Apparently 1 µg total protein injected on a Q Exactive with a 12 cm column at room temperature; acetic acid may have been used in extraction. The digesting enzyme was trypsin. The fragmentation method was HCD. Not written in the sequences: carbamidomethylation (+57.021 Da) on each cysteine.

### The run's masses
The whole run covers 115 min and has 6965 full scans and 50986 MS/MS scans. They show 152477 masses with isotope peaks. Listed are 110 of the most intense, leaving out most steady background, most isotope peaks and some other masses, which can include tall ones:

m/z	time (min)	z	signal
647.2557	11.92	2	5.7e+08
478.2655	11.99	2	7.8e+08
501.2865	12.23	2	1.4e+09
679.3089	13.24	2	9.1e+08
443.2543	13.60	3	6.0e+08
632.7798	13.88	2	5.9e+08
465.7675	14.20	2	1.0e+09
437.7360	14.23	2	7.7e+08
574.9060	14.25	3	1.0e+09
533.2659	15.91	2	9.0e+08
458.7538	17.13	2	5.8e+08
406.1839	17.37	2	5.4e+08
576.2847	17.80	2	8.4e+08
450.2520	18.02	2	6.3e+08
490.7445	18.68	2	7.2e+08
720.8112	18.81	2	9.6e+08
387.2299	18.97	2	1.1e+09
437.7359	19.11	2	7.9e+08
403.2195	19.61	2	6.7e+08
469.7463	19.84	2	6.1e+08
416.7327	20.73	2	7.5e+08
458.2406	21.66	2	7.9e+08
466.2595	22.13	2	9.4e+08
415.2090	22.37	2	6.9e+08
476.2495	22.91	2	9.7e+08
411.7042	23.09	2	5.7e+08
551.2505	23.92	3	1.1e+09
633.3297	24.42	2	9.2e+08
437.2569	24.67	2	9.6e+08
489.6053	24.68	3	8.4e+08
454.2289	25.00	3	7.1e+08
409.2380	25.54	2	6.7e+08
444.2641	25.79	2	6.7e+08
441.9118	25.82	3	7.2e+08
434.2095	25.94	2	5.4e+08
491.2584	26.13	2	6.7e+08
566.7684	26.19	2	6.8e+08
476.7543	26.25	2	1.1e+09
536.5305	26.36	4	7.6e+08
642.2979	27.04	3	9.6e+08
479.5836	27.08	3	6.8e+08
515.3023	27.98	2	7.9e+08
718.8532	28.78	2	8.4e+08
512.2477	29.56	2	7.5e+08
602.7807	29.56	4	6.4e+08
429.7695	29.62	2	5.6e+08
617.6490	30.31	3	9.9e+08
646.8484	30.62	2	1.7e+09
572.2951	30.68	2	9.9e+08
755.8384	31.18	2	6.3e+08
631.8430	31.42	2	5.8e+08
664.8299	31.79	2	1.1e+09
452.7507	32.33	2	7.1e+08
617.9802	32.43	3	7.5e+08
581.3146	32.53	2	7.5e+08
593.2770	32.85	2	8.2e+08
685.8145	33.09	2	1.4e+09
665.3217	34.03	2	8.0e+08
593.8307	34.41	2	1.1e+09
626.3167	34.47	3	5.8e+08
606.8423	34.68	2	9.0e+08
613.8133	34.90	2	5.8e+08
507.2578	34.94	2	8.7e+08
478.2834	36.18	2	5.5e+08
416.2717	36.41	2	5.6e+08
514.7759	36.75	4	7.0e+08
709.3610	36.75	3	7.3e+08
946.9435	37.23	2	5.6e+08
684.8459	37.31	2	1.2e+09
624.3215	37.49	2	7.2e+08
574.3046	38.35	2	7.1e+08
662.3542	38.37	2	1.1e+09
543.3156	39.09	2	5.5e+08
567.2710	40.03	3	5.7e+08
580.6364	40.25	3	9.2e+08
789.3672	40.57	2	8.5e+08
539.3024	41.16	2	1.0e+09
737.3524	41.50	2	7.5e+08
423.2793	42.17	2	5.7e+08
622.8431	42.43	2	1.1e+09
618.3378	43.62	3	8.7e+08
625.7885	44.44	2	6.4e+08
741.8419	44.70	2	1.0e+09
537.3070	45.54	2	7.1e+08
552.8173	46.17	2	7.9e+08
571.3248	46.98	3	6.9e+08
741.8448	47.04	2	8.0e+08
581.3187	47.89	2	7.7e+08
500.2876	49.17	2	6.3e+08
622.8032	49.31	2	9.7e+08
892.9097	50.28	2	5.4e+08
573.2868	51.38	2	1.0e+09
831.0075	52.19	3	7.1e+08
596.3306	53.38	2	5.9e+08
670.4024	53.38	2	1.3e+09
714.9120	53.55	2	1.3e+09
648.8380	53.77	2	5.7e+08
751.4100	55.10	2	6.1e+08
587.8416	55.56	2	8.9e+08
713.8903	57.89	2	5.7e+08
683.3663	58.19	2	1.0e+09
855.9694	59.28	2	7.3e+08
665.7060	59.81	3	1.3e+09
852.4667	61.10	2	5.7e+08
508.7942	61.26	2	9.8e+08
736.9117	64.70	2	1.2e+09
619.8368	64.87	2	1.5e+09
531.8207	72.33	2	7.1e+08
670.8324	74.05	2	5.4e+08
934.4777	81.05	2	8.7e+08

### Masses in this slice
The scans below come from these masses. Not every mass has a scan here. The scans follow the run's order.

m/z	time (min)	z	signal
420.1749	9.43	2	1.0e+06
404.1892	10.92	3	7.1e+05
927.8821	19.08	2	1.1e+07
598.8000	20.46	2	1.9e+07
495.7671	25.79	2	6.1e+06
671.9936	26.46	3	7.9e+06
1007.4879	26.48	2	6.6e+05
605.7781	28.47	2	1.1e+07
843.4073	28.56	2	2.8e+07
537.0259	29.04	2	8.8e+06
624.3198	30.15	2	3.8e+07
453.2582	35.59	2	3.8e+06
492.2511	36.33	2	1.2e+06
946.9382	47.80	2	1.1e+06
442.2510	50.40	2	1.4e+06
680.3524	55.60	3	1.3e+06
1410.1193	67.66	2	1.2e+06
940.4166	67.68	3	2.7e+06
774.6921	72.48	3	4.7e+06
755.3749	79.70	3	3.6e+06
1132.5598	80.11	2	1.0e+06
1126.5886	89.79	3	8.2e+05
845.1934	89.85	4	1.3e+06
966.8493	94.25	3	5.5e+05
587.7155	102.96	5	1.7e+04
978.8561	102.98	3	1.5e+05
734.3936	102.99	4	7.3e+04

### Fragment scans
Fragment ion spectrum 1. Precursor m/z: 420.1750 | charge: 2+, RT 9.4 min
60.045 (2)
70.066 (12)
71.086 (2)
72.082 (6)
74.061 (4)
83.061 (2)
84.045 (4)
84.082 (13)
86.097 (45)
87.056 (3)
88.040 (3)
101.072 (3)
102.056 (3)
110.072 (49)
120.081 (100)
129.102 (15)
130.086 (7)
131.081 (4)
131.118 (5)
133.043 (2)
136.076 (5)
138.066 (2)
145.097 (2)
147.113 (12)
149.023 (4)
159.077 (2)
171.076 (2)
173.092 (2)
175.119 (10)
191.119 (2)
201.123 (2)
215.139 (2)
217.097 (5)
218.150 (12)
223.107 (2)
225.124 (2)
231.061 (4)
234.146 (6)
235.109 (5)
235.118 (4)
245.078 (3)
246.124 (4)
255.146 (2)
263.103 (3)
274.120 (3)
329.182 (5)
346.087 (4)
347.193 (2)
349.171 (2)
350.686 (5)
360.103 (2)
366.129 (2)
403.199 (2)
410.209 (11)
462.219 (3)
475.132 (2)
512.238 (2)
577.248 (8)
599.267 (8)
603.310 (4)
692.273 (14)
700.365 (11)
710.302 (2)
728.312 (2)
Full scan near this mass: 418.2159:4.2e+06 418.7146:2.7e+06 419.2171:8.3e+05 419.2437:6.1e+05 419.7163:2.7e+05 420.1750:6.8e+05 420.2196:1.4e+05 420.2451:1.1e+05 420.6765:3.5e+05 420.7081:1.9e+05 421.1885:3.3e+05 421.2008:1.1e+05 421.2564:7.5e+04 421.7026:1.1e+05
Top candidate: FDDDEAK (99%)
Interpreted peaks: 84.045 = imm. E-18; 84.082 = imm. K-17; 88.040 = imm. D; 102.056 = imm. E; 120.081 = imm. F; 129.102 = y(1)-18; 130.086 = y(1)-17; 147.113 = y(1); 201.123 = y(2)-17; 218.150 = y(2); 235.109 = a(2); 263.103 = b(2); 329.182 = y(3)-18; 346.087 = internal-DDD; 347.193 = y(3); 360.103 = internal-DDE; 462.219 = y(4); 475.132 = internal-DDDE; 577.248 = y(5); 692.273 = y(6)

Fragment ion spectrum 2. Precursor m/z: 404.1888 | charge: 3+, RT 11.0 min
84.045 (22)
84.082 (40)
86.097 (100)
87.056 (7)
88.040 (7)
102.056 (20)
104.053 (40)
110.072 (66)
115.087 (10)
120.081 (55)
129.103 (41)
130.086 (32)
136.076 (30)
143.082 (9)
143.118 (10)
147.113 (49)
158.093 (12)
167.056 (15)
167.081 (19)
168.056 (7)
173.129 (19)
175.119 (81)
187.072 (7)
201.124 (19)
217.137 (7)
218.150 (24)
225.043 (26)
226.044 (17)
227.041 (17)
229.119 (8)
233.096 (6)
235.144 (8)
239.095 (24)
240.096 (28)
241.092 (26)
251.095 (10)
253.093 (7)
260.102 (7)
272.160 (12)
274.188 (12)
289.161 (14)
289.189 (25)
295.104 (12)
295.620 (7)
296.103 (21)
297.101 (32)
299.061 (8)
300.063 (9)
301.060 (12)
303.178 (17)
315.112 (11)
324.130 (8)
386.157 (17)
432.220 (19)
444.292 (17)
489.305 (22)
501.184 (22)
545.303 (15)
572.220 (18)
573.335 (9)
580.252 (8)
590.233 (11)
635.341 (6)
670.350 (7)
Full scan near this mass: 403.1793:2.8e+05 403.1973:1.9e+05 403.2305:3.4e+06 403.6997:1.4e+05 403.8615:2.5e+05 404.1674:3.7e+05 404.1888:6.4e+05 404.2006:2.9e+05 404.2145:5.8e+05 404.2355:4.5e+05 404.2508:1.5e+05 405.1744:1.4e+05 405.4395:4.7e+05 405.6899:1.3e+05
Top candidate: QQMMAGAFNGR (60%)
Interpreted peaks: 84.045 = imm. Q-17; 87.056 = imm. N; 104.053 = imm. M; 120.081 = imm. F; 158.093 = y(1)-17; 175.119 = y(1); 240.096 = b(2)-17; 590.233 = b(5)

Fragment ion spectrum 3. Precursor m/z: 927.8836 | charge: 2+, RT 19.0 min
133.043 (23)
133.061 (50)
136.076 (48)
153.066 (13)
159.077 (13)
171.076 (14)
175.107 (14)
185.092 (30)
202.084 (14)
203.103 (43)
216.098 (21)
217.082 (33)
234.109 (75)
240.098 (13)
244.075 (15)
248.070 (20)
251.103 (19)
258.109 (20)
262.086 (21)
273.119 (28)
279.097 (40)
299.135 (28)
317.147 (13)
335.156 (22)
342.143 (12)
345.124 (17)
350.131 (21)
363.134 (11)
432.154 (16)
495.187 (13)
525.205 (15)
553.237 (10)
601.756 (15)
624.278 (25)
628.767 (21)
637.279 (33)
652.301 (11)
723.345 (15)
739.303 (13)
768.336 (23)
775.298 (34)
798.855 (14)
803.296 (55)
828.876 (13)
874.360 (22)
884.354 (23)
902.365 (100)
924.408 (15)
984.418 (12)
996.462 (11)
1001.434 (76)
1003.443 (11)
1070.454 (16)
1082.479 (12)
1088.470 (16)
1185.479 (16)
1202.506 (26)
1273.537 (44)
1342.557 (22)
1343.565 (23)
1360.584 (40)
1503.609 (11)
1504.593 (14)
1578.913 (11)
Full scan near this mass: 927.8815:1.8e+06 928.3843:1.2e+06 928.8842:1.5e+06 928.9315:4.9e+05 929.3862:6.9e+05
Top candidate: no reliable match

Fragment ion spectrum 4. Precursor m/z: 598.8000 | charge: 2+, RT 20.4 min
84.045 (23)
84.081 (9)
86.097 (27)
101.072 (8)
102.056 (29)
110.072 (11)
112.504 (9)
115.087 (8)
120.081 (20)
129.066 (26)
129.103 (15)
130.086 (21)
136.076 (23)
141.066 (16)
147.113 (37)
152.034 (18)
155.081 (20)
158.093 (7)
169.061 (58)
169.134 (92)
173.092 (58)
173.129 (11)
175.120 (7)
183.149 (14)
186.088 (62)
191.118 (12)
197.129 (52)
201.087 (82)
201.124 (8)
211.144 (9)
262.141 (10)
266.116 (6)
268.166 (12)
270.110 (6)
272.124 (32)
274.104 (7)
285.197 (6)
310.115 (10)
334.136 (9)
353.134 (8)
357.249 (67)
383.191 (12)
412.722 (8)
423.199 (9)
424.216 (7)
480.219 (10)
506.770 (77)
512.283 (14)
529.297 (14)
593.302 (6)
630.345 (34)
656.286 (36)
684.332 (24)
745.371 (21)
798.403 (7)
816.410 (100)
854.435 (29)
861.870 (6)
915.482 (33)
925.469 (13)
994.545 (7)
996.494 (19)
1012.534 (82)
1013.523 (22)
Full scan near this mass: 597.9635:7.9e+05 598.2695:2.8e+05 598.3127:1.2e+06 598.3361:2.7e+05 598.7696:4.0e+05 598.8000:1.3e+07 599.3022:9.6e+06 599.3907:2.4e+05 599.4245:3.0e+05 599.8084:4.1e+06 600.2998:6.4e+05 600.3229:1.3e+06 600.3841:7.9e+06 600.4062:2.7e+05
Top candidate: AEAAGLGDHIDK (99%)
Interpreted peaks: 84.045 = imm. E-18; 84.081 = imm. K-17; 86.097 = imm. L/I; 102.056 = imm. E; 110.072 = imm. H; 129.103 = y(1)-18; 130.086 = y(1)-17; 147.113 = y(1); 173.092 = a(2); 201.087 = b(2); 262.141 = y(2); 272.124 = b(3); 310.115 = internal-GDH; 423.199 = internal-LGDH; 512.283 = y(4); 684.332 = y(6); 854.435 = y(8); 925.469 = y(9)

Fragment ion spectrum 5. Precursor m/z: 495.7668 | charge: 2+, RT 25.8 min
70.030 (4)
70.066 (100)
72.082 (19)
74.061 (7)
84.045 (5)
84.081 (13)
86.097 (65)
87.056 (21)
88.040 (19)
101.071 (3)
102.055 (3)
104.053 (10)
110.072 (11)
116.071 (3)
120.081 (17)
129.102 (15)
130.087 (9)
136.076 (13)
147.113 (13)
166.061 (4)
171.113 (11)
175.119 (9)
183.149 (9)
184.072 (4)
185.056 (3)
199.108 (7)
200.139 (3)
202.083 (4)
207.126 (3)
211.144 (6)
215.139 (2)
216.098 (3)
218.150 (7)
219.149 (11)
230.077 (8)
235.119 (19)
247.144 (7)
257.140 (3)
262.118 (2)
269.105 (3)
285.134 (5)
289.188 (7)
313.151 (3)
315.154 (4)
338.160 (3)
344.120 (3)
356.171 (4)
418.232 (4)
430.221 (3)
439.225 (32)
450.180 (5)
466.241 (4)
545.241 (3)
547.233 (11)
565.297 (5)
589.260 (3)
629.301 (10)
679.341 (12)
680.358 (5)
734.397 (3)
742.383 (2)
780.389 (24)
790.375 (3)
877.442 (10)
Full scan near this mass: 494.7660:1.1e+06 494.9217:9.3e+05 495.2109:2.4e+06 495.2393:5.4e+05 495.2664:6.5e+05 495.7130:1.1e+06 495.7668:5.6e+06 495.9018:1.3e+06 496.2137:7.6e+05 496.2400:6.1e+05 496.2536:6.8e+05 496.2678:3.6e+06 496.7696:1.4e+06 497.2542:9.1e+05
Top candidate: LPTNFEAAK (99%)
Interpreted peaks: 70.066 = imm. P; 74.061 = imm. T; 84.045 = imm. E-18; 84.081 = imm. K-17; 86.097 = imm. L/I; 87.056 = imm. N; 102.055 = imm. E; 120.081 = imm. F; 129.102 = y(1)-18; 130.087 = y(1)-17; 147.113 = y(1); 171.113 = internal-PT-28; 183.149 = a(2); 199.108 = internal-PT; 200.139 = y(2)-18; 211.144 = b(2); 216.098 = internal-TN; 218.150 = y(2); 262.118 = internal-NF; 289.188 = y(3); 313.151 = internal-PTN; 418.232 = y(4); 430.221 = y(8)-18(2+); 439.225 = y(8)(2+); 565.297 = y(5); 589.260 = internal-PTNFE; 679.341 = y(6); 780.389 = y(7); 877.442 = y(8)

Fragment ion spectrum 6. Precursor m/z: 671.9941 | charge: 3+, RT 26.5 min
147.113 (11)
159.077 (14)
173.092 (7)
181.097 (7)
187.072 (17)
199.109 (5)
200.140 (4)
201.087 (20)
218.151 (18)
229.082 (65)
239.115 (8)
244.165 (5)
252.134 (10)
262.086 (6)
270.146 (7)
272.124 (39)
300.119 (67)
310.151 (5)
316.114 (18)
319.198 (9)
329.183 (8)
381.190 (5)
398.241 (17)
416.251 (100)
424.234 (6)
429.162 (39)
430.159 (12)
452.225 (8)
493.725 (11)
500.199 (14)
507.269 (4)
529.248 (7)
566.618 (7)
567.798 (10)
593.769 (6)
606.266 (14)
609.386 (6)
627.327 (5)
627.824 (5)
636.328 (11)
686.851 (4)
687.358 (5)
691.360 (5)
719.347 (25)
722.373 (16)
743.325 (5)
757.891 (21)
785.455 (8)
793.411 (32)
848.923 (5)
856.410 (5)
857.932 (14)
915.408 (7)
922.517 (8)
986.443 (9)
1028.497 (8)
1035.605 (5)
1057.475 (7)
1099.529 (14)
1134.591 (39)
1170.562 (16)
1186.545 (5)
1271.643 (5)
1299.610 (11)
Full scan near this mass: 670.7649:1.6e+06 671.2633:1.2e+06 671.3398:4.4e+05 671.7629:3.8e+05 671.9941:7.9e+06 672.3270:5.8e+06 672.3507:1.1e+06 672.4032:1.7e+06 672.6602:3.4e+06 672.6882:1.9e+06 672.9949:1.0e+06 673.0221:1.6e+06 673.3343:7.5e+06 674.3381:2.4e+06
Top candidate: [+42.0106]-ADAEAAATHPDHGQAIPTAK (99%)
Interpreted peaks: 147.113 = y(1); 159.077 = internal-DA-28; 173.092 = internal-AT; 181.097 = internal-PT-18; 187.072 = internal-DA; 199.109 = internal-PT; 200.140 = y(2)-18; 201.087 = a(2); 218.151 = y(2); 229.082 = b(2); 239.115 = internal-TH; 252.134 = internal-PTA-18; 270.146 = internal-PTA; 272.124 = a(3); 300.119 = b(3); 310.151 = internal-ATH; 316.114 = internal-DAE; 319.198 = y(3); 381.190 = internal-AATH; 398.241 = y(4)-18; 416.251 = y(4); 429.162 = b(4); 500.199 = b(5); 567.798 = y(11)(2+); 606.266 = b(12)-18(2+); 627.327 = y(12)-18(2+); 627.824 = y(12)-18(2+) 13C; 636.328 = y(12)(2+); 686.851 = y(13)(2+); 687.358 = y(13)(2+) 13C; 722.373 = y(14)(2+); 743.325 = b(8); 757.891 = y(15)(2+); 785.455 = y(8); 793.411 = y(16)(2+); 848.923 = y(17)-18(2+); 857.932 = y(17)(2+); 922.517 = y(9); 1134.591 = y(11); 1271.643 = y(12)

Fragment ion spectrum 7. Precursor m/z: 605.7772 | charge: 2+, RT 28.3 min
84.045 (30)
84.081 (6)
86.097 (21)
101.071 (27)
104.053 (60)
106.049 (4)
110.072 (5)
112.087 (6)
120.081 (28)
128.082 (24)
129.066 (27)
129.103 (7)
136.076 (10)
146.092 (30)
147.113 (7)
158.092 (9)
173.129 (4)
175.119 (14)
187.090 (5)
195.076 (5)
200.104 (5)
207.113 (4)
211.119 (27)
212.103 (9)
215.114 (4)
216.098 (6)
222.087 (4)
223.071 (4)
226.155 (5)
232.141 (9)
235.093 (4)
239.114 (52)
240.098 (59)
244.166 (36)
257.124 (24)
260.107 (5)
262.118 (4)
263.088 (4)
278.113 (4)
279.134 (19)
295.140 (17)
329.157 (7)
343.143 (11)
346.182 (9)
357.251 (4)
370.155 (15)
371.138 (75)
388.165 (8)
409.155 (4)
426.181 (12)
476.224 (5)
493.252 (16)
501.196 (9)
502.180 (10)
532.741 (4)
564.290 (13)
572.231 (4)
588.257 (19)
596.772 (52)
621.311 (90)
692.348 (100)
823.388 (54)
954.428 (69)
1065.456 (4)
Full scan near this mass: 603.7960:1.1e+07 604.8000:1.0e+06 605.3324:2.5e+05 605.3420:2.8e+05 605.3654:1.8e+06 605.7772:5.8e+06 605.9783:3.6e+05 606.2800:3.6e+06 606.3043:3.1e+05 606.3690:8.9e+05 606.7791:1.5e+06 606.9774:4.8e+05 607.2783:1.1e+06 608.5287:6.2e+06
Top candidate: QQMMAGAFNGR (99%)
Interpreted peaks: 84.045 = imm. Q-17; 101.071 = a(1); 104.053 = imm. M; 112.087 = imm. R-17; 120.081 = imm. F; 129.066 = internal-AG; 158.092 = y(1)-17; 175.119 = y(1); 200.104 = internal-AGA; 215.114 = y(2)-17; 232.141 = y(2); 235.093 = internal-MM-28; 239.114 = b(2)-18; 240.098 = b(2)-17; 257.124 = b(2); 260.107 = internal-QM; 262.118 = internal-FN; 263.088 = internal-MM; 329.157 = y(3)-17; 346.182 = y(3); 370.155 = b(3)-18; 371.138 = b(3)-17; 388.165 = b(3); 476.224 = y(4)-17; 493.252 = y(4); 501.196 = b(4)-18; 502.180 = b(4)-17; 564.290 = y(5); 572.231 = b(5)-18; 596.772 = p-18(2+); 621.311 = y(6); 692.348 = y(7); 823.388 = y(8); 954.428 = y(9); 1065.456 = y(10)-17

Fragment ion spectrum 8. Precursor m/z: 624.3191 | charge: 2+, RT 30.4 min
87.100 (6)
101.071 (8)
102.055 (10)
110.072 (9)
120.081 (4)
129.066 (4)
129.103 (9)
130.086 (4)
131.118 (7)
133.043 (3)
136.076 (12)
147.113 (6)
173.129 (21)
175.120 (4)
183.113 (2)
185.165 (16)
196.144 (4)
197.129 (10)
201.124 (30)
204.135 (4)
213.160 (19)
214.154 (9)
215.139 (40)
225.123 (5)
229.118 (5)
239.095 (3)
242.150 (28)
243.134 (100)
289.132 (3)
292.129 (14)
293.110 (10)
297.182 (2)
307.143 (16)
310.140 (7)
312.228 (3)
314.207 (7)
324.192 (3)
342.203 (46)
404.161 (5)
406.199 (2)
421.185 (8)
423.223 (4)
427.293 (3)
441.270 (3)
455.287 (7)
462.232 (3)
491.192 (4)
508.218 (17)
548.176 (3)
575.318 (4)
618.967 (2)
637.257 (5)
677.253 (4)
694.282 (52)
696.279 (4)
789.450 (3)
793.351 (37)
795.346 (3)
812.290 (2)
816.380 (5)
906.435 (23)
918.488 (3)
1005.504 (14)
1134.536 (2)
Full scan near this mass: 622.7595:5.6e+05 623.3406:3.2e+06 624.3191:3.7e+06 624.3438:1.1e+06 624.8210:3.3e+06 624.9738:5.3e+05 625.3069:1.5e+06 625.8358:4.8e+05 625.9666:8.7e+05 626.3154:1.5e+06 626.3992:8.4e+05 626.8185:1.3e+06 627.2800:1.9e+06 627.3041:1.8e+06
Top candidate: LEVLVGESNCK (99%)
Interpreted peaks: 102.055 = imm. E; 129.103 = y(1)-18; 130.086 = y(1)-17; 133.043 = imm. C(cam); 147.113 = y(1); 185.165 = internal-VL-28; 201.124 = internal-EV-28; 213.160 = internal-VL; 215.139 = a(2); 225.123 = b(2)-18; 229.118 = internal-EV; 243.134 = b(2); 289.132 = y(2)-18; 307.143 = y(2); 312.228 = internal-VLV; 314.207 = a(3); 324.192 = b(3)-18; 342.203 = b(3); 404.161 = y(3)-17; 421.185 = y(3); 427.293 = a(4); 441.270 = internal-EVLV; 455.287 = b(4); 491.192 = y(4)-17; 508.218 = y(4); 637.257 = y(5); 677.253 = y(6)-17; 694.282 = y(6); 793.351 = y(7); 906.435 = y(8); 1005.504 = y(9); 1134.536 = y(10)

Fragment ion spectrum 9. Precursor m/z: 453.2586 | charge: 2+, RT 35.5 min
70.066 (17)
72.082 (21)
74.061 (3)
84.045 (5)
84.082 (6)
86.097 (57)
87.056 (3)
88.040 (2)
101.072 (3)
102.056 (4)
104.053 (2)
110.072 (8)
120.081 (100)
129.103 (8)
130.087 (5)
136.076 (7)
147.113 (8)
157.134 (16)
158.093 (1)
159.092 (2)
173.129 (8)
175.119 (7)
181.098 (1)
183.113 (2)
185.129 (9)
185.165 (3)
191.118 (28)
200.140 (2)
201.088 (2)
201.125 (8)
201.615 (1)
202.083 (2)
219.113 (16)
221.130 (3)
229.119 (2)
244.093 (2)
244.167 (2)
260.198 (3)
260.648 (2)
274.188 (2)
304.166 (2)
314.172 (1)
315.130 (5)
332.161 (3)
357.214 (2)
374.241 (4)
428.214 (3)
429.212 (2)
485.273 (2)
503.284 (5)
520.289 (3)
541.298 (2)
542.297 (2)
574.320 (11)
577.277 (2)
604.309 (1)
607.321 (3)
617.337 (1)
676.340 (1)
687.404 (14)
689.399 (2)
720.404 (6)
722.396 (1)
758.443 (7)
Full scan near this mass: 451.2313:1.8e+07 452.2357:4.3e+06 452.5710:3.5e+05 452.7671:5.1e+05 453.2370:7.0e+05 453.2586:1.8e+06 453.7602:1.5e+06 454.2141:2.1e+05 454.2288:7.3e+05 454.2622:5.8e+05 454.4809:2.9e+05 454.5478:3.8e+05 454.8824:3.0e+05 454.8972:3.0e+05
Top candidate: FALAENLK (99%)
Interpreted peaks: 84.045 = imm. E-18; 84.082 = imm. K-17; 86.097 = imm. L/I; 87.056 = imm. N; 102.056 = imm. E; 120.081 = imm. F; 129.103 = y(1)-18; 130.087 = y(1)-17; 147.113 = y(1); 157.134 = internal-AL-28; 185.129 = internal-AL; 191.118 = a(2); 201.088 = internal-AE; 219.113 = b(2); 244.093 = internal-EN; 260.198 = y(2); 314.172 = internal-LAE; 315.130 = internal-AEN; 357.214 = y(3)-17; 374.241 = y(3); 428.214 = internal-LAEN; 485.273 = y(4)-18; 503.284 = y(4); 574.320 = y(5); 687.404 = y(6); 758.443 = y(7)

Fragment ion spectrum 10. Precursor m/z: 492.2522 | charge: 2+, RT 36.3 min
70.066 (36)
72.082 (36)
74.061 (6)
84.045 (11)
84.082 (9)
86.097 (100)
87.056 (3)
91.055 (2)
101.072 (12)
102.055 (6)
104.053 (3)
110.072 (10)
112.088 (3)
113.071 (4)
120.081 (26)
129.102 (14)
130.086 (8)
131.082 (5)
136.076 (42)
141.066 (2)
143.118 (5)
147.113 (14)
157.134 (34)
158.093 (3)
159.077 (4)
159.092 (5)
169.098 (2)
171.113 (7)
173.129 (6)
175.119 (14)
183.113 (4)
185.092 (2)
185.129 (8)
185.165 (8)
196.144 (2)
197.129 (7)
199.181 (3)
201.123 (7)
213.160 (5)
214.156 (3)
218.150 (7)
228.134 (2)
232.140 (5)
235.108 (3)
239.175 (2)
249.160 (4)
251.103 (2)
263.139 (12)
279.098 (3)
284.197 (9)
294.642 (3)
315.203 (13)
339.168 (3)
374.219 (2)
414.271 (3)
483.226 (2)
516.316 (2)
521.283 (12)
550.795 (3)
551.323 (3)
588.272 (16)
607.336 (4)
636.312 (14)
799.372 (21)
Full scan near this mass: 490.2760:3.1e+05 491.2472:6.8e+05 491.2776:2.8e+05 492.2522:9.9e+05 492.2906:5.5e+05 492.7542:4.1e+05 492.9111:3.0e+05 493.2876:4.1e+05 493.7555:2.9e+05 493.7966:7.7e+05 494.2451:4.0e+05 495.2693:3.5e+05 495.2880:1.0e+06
Top candidate: ALYDFQAR (99%)
Interpreted peaks: 84.045 = imm. Q-17; 86.097 = imm. L/I; 101.072 = imm. Q; 112.088 = imm. R-17; 120.081 = imm. F; 136.076 = imm. Y; 157.134 = a(2); 158.093 = y(1)-17; 175.119 = y(1); 185.129 = b(2); 251.103 = internal-YD-28; 279.098 = internal-YD; 374.219 = y(3); 521.283 = y(4); 636.312 = y(5); 799.372 = y(6)

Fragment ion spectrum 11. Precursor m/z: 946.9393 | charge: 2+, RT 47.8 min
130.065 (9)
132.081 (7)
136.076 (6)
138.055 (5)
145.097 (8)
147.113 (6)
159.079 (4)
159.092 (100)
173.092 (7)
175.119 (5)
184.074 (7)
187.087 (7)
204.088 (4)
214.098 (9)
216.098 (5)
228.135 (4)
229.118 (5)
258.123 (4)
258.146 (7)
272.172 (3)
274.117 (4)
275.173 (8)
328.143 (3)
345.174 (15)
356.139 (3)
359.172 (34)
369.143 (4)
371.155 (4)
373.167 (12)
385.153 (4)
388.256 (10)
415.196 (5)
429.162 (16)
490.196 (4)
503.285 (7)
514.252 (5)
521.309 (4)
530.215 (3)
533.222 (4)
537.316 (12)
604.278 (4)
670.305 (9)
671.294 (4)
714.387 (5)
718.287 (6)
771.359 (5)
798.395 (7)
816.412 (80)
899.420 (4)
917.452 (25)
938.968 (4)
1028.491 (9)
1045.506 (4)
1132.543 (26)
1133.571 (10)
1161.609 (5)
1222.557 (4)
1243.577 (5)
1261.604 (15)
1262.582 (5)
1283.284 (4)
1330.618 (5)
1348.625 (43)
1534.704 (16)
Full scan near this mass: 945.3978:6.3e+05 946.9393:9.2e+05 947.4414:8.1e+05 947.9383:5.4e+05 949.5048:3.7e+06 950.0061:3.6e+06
Top candidate: TAWWSESQTPSEDLQK (99%)
Interpreted peaks: 145.097 = a(2); 147.113 = y(1); 159.092 = imm. W; 173.092 = b(2); 216.098 = internal-SQ; 229.118 = internal-DL; 258.123 = internal-AW; 258.146 = y(2)-17; 274.117 = internal-WS; 275.173 = y(2); 345.174 = internal-WW-28; 359.172 = b(3); 373.167 = internal-WW; 388.256 = y(3); 429.162 = internal-PSED; 490.196 = internal-WSES; 503.285 = y(4); 514.252 = y(9)-18(2+); 670.305 = internal-PSEDLQ; 798.395 = y(7)-18; 816.412 = y(7); 917.452 = y(8); 1028.491 = y(9)-17; 1045.506 = y(9); 1132.543 = y(10); 1243.577 = y(11)-18; 1261.604 = y(11); 1330.618 = y(12)-18; 1348.625 = y(12); 1534.704 = y(13)

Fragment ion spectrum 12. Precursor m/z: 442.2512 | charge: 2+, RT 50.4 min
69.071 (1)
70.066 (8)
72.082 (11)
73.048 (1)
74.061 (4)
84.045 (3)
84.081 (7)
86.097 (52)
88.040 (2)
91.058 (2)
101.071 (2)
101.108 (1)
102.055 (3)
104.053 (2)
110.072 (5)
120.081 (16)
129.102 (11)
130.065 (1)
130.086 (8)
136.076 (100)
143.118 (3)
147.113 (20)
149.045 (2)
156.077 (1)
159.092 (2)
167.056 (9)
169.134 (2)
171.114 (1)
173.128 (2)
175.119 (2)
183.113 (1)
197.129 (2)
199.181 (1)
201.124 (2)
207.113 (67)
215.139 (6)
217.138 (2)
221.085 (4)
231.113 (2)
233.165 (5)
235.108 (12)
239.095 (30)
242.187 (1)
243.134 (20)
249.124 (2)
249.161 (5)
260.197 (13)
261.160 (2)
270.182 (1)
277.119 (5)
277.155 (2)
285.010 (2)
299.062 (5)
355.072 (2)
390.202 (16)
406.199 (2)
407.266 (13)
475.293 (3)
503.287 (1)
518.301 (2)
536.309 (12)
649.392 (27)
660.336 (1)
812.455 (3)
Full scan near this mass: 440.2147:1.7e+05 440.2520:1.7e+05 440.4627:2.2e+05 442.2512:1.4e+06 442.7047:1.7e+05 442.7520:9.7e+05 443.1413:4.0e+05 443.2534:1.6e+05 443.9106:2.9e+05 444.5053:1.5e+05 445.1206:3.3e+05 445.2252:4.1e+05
Top candidate: AYLEFLK (99%)
Interpreted peaks: 84.045 = imm. E-18; 84.081 = imm. K-17; 86.097 = imm. L/I; 101.108 = imm. K; 102.055 = imm. E; 120.081 = imm. F; 129.102 = y(1)-18; 130.086 = y(1)-17; 136.076 = imm. Y; 147.113 = y(1); 207.113 = a(2); 215.139 = internal-LE-28; 233.165 = internal-FL-28; 235.108 = b(2); 242.187 = y(2)-18; 243.134 = internal-LE; 249.124 = internal-EF-28; 249.161 = internal-YL-28; 260.197 = y(2); 261.160 = internal-FL; 277.119 = internal-EF; 277.155 = internal-YL; 390.202 = internal-LEF; 406.199 = internal-YLE; 407.266 = y(3); 503.287 = internal-LEFL; 518.301 = y(4)-18; 536.309 = y(4); 649.392 = y(5); 812.455 = y(6)

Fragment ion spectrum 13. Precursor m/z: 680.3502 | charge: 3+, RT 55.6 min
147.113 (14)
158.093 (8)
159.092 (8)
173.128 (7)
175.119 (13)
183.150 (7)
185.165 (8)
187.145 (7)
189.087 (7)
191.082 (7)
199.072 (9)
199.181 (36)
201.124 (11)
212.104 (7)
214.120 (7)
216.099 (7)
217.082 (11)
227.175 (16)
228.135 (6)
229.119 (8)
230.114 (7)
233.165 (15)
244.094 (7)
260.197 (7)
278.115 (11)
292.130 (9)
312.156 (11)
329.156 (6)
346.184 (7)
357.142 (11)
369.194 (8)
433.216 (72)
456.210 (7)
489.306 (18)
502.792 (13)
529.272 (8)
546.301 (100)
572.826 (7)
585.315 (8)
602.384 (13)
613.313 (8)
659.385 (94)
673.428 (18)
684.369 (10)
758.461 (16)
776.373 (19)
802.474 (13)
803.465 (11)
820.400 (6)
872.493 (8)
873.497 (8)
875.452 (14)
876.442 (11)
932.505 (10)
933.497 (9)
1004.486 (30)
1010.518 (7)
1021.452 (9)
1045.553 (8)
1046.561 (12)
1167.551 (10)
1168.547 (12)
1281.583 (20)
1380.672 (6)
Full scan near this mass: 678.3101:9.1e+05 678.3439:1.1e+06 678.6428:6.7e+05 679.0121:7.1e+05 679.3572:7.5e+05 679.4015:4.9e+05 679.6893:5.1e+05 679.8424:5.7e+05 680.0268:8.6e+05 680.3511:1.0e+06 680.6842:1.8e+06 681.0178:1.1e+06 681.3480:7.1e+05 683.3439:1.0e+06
Top candidate: LFNTHYVEYNVLLSNGR (99%)
Interpreted peaks: 158.093 = y(1)-17; 173.128 = internal-LS-28; 175.119 = y(1); 199.181 = internal-LL-28; 201.124 = internal-LS; 214.120 = internal-NV; 216.099 = internal-NT; 227.175 = internal-LL; 229.119 = internal-VE; 233.165 = a(2); 278.115 = internal-YN; 329.156 = y(3)-17; 346.184 = y(3); 433.216 = y(4); 529.272 = y(5)-17; 546.301 = y(5); 585.315 = a(5); 613.313 = b(5); 659.385 = y(6); 758.461 = y(7); 776.373 = b(6); 872.493 = y(8); 873.497 = y(8) 13C; 1004.486 = b(8); 1167.551 = b(9); 1168.547 = b(9) 13C; 1281.583 = b(10); 1380.672 = b(11)

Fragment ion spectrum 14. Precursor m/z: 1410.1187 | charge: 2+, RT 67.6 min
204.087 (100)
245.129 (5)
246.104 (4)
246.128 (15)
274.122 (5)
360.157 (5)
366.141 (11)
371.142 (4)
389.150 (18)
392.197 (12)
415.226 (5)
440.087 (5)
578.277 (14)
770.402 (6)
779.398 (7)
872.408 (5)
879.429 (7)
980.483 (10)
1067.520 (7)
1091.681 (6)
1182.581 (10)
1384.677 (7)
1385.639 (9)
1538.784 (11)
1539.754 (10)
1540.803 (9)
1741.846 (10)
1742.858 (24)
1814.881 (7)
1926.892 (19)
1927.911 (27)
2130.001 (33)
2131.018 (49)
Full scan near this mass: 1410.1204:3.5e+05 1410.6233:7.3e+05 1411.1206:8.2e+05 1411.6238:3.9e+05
Top candidate: unidentified

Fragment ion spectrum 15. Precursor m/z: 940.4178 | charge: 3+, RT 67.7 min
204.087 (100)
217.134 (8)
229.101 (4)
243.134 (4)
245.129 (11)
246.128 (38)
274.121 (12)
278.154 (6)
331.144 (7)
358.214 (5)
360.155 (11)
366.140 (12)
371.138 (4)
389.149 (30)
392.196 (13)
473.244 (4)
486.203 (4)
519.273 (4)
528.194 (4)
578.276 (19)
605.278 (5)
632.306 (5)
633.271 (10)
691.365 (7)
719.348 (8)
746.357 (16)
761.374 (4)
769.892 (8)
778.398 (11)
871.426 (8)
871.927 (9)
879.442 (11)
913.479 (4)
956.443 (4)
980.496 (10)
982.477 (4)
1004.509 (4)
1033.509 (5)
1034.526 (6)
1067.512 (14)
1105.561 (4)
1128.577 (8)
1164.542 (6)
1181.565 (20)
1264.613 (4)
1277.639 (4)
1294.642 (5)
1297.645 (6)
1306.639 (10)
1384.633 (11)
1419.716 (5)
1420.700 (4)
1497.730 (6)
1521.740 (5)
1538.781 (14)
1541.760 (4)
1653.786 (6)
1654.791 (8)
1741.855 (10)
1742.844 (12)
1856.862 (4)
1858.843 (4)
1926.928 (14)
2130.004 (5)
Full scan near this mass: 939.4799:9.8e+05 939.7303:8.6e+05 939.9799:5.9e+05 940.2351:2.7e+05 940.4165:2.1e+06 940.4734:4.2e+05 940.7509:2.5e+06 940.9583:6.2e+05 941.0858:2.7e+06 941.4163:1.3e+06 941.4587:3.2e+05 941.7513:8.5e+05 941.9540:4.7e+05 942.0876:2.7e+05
Top candidate: CIDPFIN[+892.3172]STTSLWNMK (90%)
Interpreted peaks: 204.087 = HexNAc; 217.134 = internal-PF-28; 245.129 = internal-PF; 246.128 = a(2); 274.121 = b(2); 278.154 = y(2); 358.214 = internal-PFI; 360.155 = internal-DPF; 366.140 = HexHexNAc; 371.138 = b(3)-18; 389.149 = b(3); 392.196 = y(3); 473.244 = internal-IDPF; 486.203 = b(4); 528.194 = Hex2HexNAc; 578.276 = y(4); 605.278 = a(5); 633.271 = b(5); 691.365 = y(5); 746.357 = b(6); 761.374 = y(6)-17; 769.892 = y(13)(2+); 778.398 = y(6); 879.442 = y(7); 980.496 = y(8); 1067.512 = y(9); 1164.542 = y(10)-17; 1181.565 = y(10); 1277.639 = y(11)-17; 1294.642 = y(11); 1521.740 = y(13)-17; 1538.781 = y(13); 1653.786 = y(14); 1654.791 = y(14) 13C; 1926.928 = Y0; 2130.004 = Y1

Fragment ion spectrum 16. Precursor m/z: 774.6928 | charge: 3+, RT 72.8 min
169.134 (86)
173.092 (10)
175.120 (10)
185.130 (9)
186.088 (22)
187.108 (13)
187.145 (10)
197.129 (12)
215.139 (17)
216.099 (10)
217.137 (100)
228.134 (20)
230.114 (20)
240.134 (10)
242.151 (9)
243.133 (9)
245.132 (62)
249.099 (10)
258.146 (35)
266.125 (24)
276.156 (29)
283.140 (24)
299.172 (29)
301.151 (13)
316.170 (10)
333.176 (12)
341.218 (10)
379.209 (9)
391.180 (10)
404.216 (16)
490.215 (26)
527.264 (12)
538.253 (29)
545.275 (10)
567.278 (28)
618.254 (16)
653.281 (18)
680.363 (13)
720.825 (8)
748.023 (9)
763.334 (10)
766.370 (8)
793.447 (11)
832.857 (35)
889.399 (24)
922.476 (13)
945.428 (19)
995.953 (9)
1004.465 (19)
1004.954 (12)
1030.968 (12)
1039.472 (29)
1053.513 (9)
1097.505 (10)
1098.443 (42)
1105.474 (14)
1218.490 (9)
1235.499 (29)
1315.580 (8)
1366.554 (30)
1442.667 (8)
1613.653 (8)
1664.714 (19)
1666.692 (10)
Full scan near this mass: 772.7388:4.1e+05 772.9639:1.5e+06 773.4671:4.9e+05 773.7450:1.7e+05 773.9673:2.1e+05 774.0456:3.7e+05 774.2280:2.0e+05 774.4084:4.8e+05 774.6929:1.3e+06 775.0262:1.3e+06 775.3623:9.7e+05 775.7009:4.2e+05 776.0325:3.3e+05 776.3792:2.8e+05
Top candidate: IMATQIGQIMHGMEQDFDEK (99%)
Interpreted peaks: 173.092 = internal-AT; 186.088 = internal-GQ; 217.137 = a(2); 230.114 = internal-TQ; 242.151 = internal-QI; 245.132 = b(2); 258.146 = y(2)-18; 276.156 = y(2); 283.140 = internal-ATQ-18; 299.172 = internal-QIG; 301.151 = internal-ATQ; 316.170 = b(3); 391.180 = y(3); 527.264 = b(5)-18; 538.253 = y(4); 545.275 = b(5); 618.254 = y(10)(2+); 653.281 = y(5); 763.334 = y(6)-18; 832.857 = y(14)(2+); 889.399 = y(15)(2+); 1030.968 = y(18)-17(2+); 1039.472 = y(18)(2+); 1098.443 = y(9); 1218.490 = y(10)-17; 1235.499 = y(10); 1366.554 = y(11); 1664.714 = y(14)

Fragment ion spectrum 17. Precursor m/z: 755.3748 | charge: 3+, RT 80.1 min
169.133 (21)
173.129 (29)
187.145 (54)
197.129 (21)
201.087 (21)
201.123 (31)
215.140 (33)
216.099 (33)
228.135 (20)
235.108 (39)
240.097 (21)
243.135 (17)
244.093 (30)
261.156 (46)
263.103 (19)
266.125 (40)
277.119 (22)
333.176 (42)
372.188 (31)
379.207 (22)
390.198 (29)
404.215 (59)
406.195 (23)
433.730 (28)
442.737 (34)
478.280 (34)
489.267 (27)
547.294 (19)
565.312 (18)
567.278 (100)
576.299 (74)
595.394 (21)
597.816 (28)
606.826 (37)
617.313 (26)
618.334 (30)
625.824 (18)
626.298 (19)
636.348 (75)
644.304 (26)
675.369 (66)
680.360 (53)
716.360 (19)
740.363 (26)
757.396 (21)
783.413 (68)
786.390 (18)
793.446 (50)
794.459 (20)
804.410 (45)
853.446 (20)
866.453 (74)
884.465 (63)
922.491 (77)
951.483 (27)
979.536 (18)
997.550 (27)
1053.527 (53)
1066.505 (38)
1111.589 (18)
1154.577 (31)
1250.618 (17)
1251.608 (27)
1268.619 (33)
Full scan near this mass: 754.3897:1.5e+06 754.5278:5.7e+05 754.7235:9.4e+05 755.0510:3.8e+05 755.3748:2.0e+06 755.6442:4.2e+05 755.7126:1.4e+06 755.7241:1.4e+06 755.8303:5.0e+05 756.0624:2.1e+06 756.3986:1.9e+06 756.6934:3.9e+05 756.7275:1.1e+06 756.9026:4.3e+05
Top candidate: TLENWLLAEQDFEVSVENK (99%)
Interpreted peaks: 187.145 = a(2); 197.129 = b(2)-18; 215.140 = b(2); 261.156 = y(2); 372.188 = y(3)-18; 390.198 = y(3); 489.267 = y(4); 576.299 = y(5); 626.298 = b(5)-18; 644.304 = b(5); 675.369 = y(6); 740.363 = b(6)-17; 757.396 = b(6); 804.410 = y(7); 853.446 = b(7)-17; 951.483 = y(8); 1053.527 = b(9)-17; 1066.505 = y(9)

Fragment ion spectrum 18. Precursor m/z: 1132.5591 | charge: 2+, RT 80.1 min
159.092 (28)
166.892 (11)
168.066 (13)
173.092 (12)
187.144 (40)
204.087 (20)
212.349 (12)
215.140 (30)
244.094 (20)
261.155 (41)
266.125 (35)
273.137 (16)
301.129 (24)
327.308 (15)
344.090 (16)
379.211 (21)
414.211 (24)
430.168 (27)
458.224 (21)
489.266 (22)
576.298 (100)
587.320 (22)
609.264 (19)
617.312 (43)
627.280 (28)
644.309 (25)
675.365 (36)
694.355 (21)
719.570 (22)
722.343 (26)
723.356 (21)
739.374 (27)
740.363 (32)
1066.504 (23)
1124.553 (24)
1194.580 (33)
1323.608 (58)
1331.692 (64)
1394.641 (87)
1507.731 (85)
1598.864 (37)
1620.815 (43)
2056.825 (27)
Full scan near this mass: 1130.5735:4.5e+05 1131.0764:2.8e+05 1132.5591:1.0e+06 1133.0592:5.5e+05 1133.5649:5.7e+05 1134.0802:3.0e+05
Same neutral mass as scan 17, in a different charge state and at about the same time. Shared peaks include scan 17's b(2), b(5), y(2), y(4), y(5), y(6) and y(9).
Top candidate: TLENWLLAEQDFEVSVENK (99%)
Interpreted peaks: 159.092 = imm. W; 187.144 = a(2); 215.140 = b(2); 244.094 = internal-EN; 261.155 = y(2); 273.137 = internal-NW-28; 301.129 = internal-NW; 414.211 = internal-NWL; 458.224 = b(4); 489.266 = y(4); 576.298 = y(5); 627.280 = b(5)-17; 644.309 = b(5); 675.365 = y(6); 739.374 = b(6)-18; 740.363 = b(6)-17; 1066.504 = y(9); 1323.608 = y(11); 1394.641 = y(12); 1507.731 = y(13); 1620.815 = y(14)

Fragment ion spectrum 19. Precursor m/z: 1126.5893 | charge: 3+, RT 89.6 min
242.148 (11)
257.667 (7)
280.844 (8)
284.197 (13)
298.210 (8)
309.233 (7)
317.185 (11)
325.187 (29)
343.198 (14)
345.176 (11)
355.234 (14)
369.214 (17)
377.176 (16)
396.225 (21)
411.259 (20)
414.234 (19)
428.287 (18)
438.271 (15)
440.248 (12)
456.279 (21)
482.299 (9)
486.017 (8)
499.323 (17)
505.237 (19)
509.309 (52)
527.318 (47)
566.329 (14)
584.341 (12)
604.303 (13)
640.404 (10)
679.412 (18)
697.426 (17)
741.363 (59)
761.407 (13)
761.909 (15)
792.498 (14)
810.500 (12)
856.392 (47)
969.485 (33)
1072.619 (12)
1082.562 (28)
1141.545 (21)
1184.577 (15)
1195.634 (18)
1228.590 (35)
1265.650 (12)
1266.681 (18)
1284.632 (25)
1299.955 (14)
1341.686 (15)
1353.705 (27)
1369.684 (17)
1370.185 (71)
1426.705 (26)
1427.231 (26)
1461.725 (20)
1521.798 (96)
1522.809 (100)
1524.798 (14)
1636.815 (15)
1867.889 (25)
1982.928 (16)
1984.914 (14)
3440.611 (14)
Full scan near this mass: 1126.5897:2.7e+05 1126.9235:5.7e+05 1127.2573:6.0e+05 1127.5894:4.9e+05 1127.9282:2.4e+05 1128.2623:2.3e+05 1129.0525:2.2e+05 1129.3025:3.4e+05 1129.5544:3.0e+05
Top candidate: AGTLLAIGIISSGIQDACDPASALLLDHVQSDR (95%)
Interpreted peaks: 242.148 = internal-IQ; 284.197 = internal-IGI; 298.210 = internal-LLA; 325.187 = b(4)-18; 343.198 = b(4); 345.176 = internal-ISSG; 355.234 = internal-LAIG; 377.176 = y(3); 428.287 = a(5); 438.271 = b(5)-18; 440.248 = internal-PASAL; 456.279 = b(5); 499.323 = a(6); 505.237 = y(4); 509.309 = b(6)-18; 527.318 = b(6); 604.303 = y(5); 640.404 = b(7); 679.412 = b(8)-18; 697.426 = b(8); 741.363 = y(6); 761.407 = y(14)(2+); 761.909 = y(14)(2+) 13C; 792.498 = b(9)-18; 810.500 = b(9); 856.392 = y(7); 969.485 = y(8); 1082.562 = y(9); 1184.577 = y(22)(2+); 1195.634 = y(10); 1266.681 = y(11); 1284.632 = y(24)(2+); 1353.705 = y(12); 1369.684 = y(26)(2+); 1461.725 = y(28)(2+); 1521.798 = y(14); 1522.809 = y(14) 13C; 1636.815 = y(15); 1867.889 = y(17); 1982.928 = y(18)

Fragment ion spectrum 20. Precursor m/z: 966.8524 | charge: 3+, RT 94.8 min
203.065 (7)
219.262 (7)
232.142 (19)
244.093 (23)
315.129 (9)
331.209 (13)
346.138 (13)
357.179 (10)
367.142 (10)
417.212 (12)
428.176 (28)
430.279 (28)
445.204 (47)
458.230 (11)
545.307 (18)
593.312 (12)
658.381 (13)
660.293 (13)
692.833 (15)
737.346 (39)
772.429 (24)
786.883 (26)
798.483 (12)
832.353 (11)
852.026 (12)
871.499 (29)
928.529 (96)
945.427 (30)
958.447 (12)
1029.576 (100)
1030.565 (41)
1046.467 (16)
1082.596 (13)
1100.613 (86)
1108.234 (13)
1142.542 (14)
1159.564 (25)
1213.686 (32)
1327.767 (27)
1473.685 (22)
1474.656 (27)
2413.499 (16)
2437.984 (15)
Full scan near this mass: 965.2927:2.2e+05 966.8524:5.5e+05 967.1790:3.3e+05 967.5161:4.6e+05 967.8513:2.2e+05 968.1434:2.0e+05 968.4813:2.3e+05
Top candidate: SGSNVSQGDITIQDAVLLATGVNIDVVGR (90%)
Interpreted peaks: 232.142 = y(2); 244.093 = internal-QD; 315.129 = internal-QDA; 331.209 = y(3); 346.138 = b(4); 357.179 = internal-IQD; 417.212 = a(5); 428.176 = b(5)-17; 430.279 = y(4); 445.204 = b(5); 545.307 = y(5); 658.381 = y(6); 660.293 = b(7); 772.429 = y(7); 832.353 = b(9); 871.499 = y(8); 928.529 = y(9); 945.427 = b(10); 1029.576 = y(10); 1046.467 = b(11); 1082.596 = y(11)-18; 1100.613 = y(11); 1142.542 = b(12)-17; 1159.564 = b(12); 1213.686 = y(12); 1473.685 = b(15)

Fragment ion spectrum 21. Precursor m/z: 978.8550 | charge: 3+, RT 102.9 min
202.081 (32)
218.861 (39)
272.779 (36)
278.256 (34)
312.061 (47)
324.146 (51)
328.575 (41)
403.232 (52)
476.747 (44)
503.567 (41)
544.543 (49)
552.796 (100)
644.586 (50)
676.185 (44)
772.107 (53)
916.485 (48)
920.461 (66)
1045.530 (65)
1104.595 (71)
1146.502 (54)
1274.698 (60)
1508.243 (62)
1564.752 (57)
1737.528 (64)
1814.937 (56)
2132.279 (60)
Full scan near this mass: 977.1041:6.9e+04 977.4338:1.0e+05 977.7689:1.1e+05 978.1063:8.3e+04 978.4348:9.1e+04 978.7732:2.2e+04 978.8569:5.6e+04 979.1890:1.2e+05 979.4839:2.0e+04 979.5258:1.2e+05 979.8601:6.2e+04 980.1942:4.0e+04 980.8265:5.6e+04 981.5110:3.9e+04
Top candidate: WHPLASDLLAVALSNSTIELWDVANAK (90%)
Interpreted peaks: 324.146 = b(2); 403.232 = y(4); 552.796 = b(10)(2+); 916.485 = y(8); 920.461 = b(8); 1045.530 = y(9); 1104.595 = b(10); 1274.698 = b(12)

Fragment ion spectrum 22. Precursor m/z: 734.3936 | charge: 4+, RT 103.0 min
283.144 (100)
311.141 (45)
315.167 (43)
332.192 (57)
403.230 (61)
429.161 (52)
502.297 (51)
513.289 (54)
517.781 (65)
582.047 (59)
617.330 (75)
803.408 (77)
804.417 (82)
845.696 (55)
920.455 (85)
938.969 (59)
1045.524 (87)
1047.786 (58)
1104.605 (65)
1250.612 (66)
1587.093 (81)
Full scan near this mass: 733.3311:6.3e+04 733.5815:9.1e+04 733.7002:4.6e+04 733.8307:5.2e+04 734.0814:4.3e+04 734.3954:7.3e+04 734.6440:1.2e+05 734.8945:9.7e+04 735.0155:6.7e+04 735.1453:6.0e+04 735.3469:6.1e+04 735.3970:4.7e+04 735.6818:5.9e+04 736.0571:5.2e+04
The same neutral mass as scan 21, at another charge and at about the same time. Shared peaks include scan 21's b(8), b(10), y(4) and y(9).
Top candidate: WHPLASDLLAVALSNSTIELWDVANAK (90%)
Interpreted peaks: 315.167 = y(3)-17; 332.192 = y(3); 403.230 = y(4); 502.297 = y(5); 617.330 = y(6); 803.408 = y(7); 920.455 = b(8); 1045.524 = y(9); 1104.605 = b(10)

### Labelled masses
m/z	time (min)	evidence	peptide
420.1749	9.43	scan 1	FDDDEAK
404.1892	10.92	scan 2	QQMMAGAFNGR (uncertain)
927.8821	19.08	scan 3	unassigned
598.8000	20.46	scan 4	AEAAGLGDHIDK
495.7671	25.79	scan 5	LPTNFEAAK
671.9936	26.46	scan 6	[+42.0106]-ADAEAAATHPDHGQAIPTAK
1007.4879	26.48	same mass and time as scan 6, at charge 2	[+42.0106]-ADAEAAATHPDHGQAIPTAK
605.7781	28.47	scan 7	QQMMAGAFNGR
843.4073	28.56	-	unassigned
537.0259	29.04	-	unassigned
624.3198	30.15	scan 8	LEVLVGESNCK
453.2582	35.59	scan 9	FALAENLK
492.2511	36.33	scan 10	ALYDFQAR
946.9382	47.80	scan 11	TAWWSESQTPSEDLQK
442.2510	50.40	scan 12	AYLEFLK
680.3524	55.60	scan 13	LFNTHYVEYNVLLSNGR
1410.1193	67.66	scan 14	unassigned
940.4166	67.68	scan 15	CIDPFIN[+892.3172]STTSLWNMK
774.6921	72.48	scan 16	IMATQIGQIMHGMEQDFDEK
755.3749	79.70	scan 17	TLENWLLAEQDFEVSVENK
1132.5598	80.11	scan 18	TLENWLLAEQDFEVSVENK
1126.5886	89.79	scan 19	AGTLLAIGIISSGIQDACDPASALLLDHVQSDR
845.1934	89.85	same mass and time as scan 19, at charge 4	AGTLLAIGIISSGIQDACDPASALLLDHVQSDR
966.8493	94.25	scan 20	SGSNVSQGDITIQDAVLLATGVNIDVVGR
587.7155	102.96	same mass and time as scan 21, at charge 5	WHPLASDLLAVALSNSTIELWDVANAK
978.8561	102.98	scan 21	WHPLASDLLAVALSNSTIELWDVANAK
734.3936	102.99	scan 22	WHPLASDLLAVALSNSTIELWDVANAK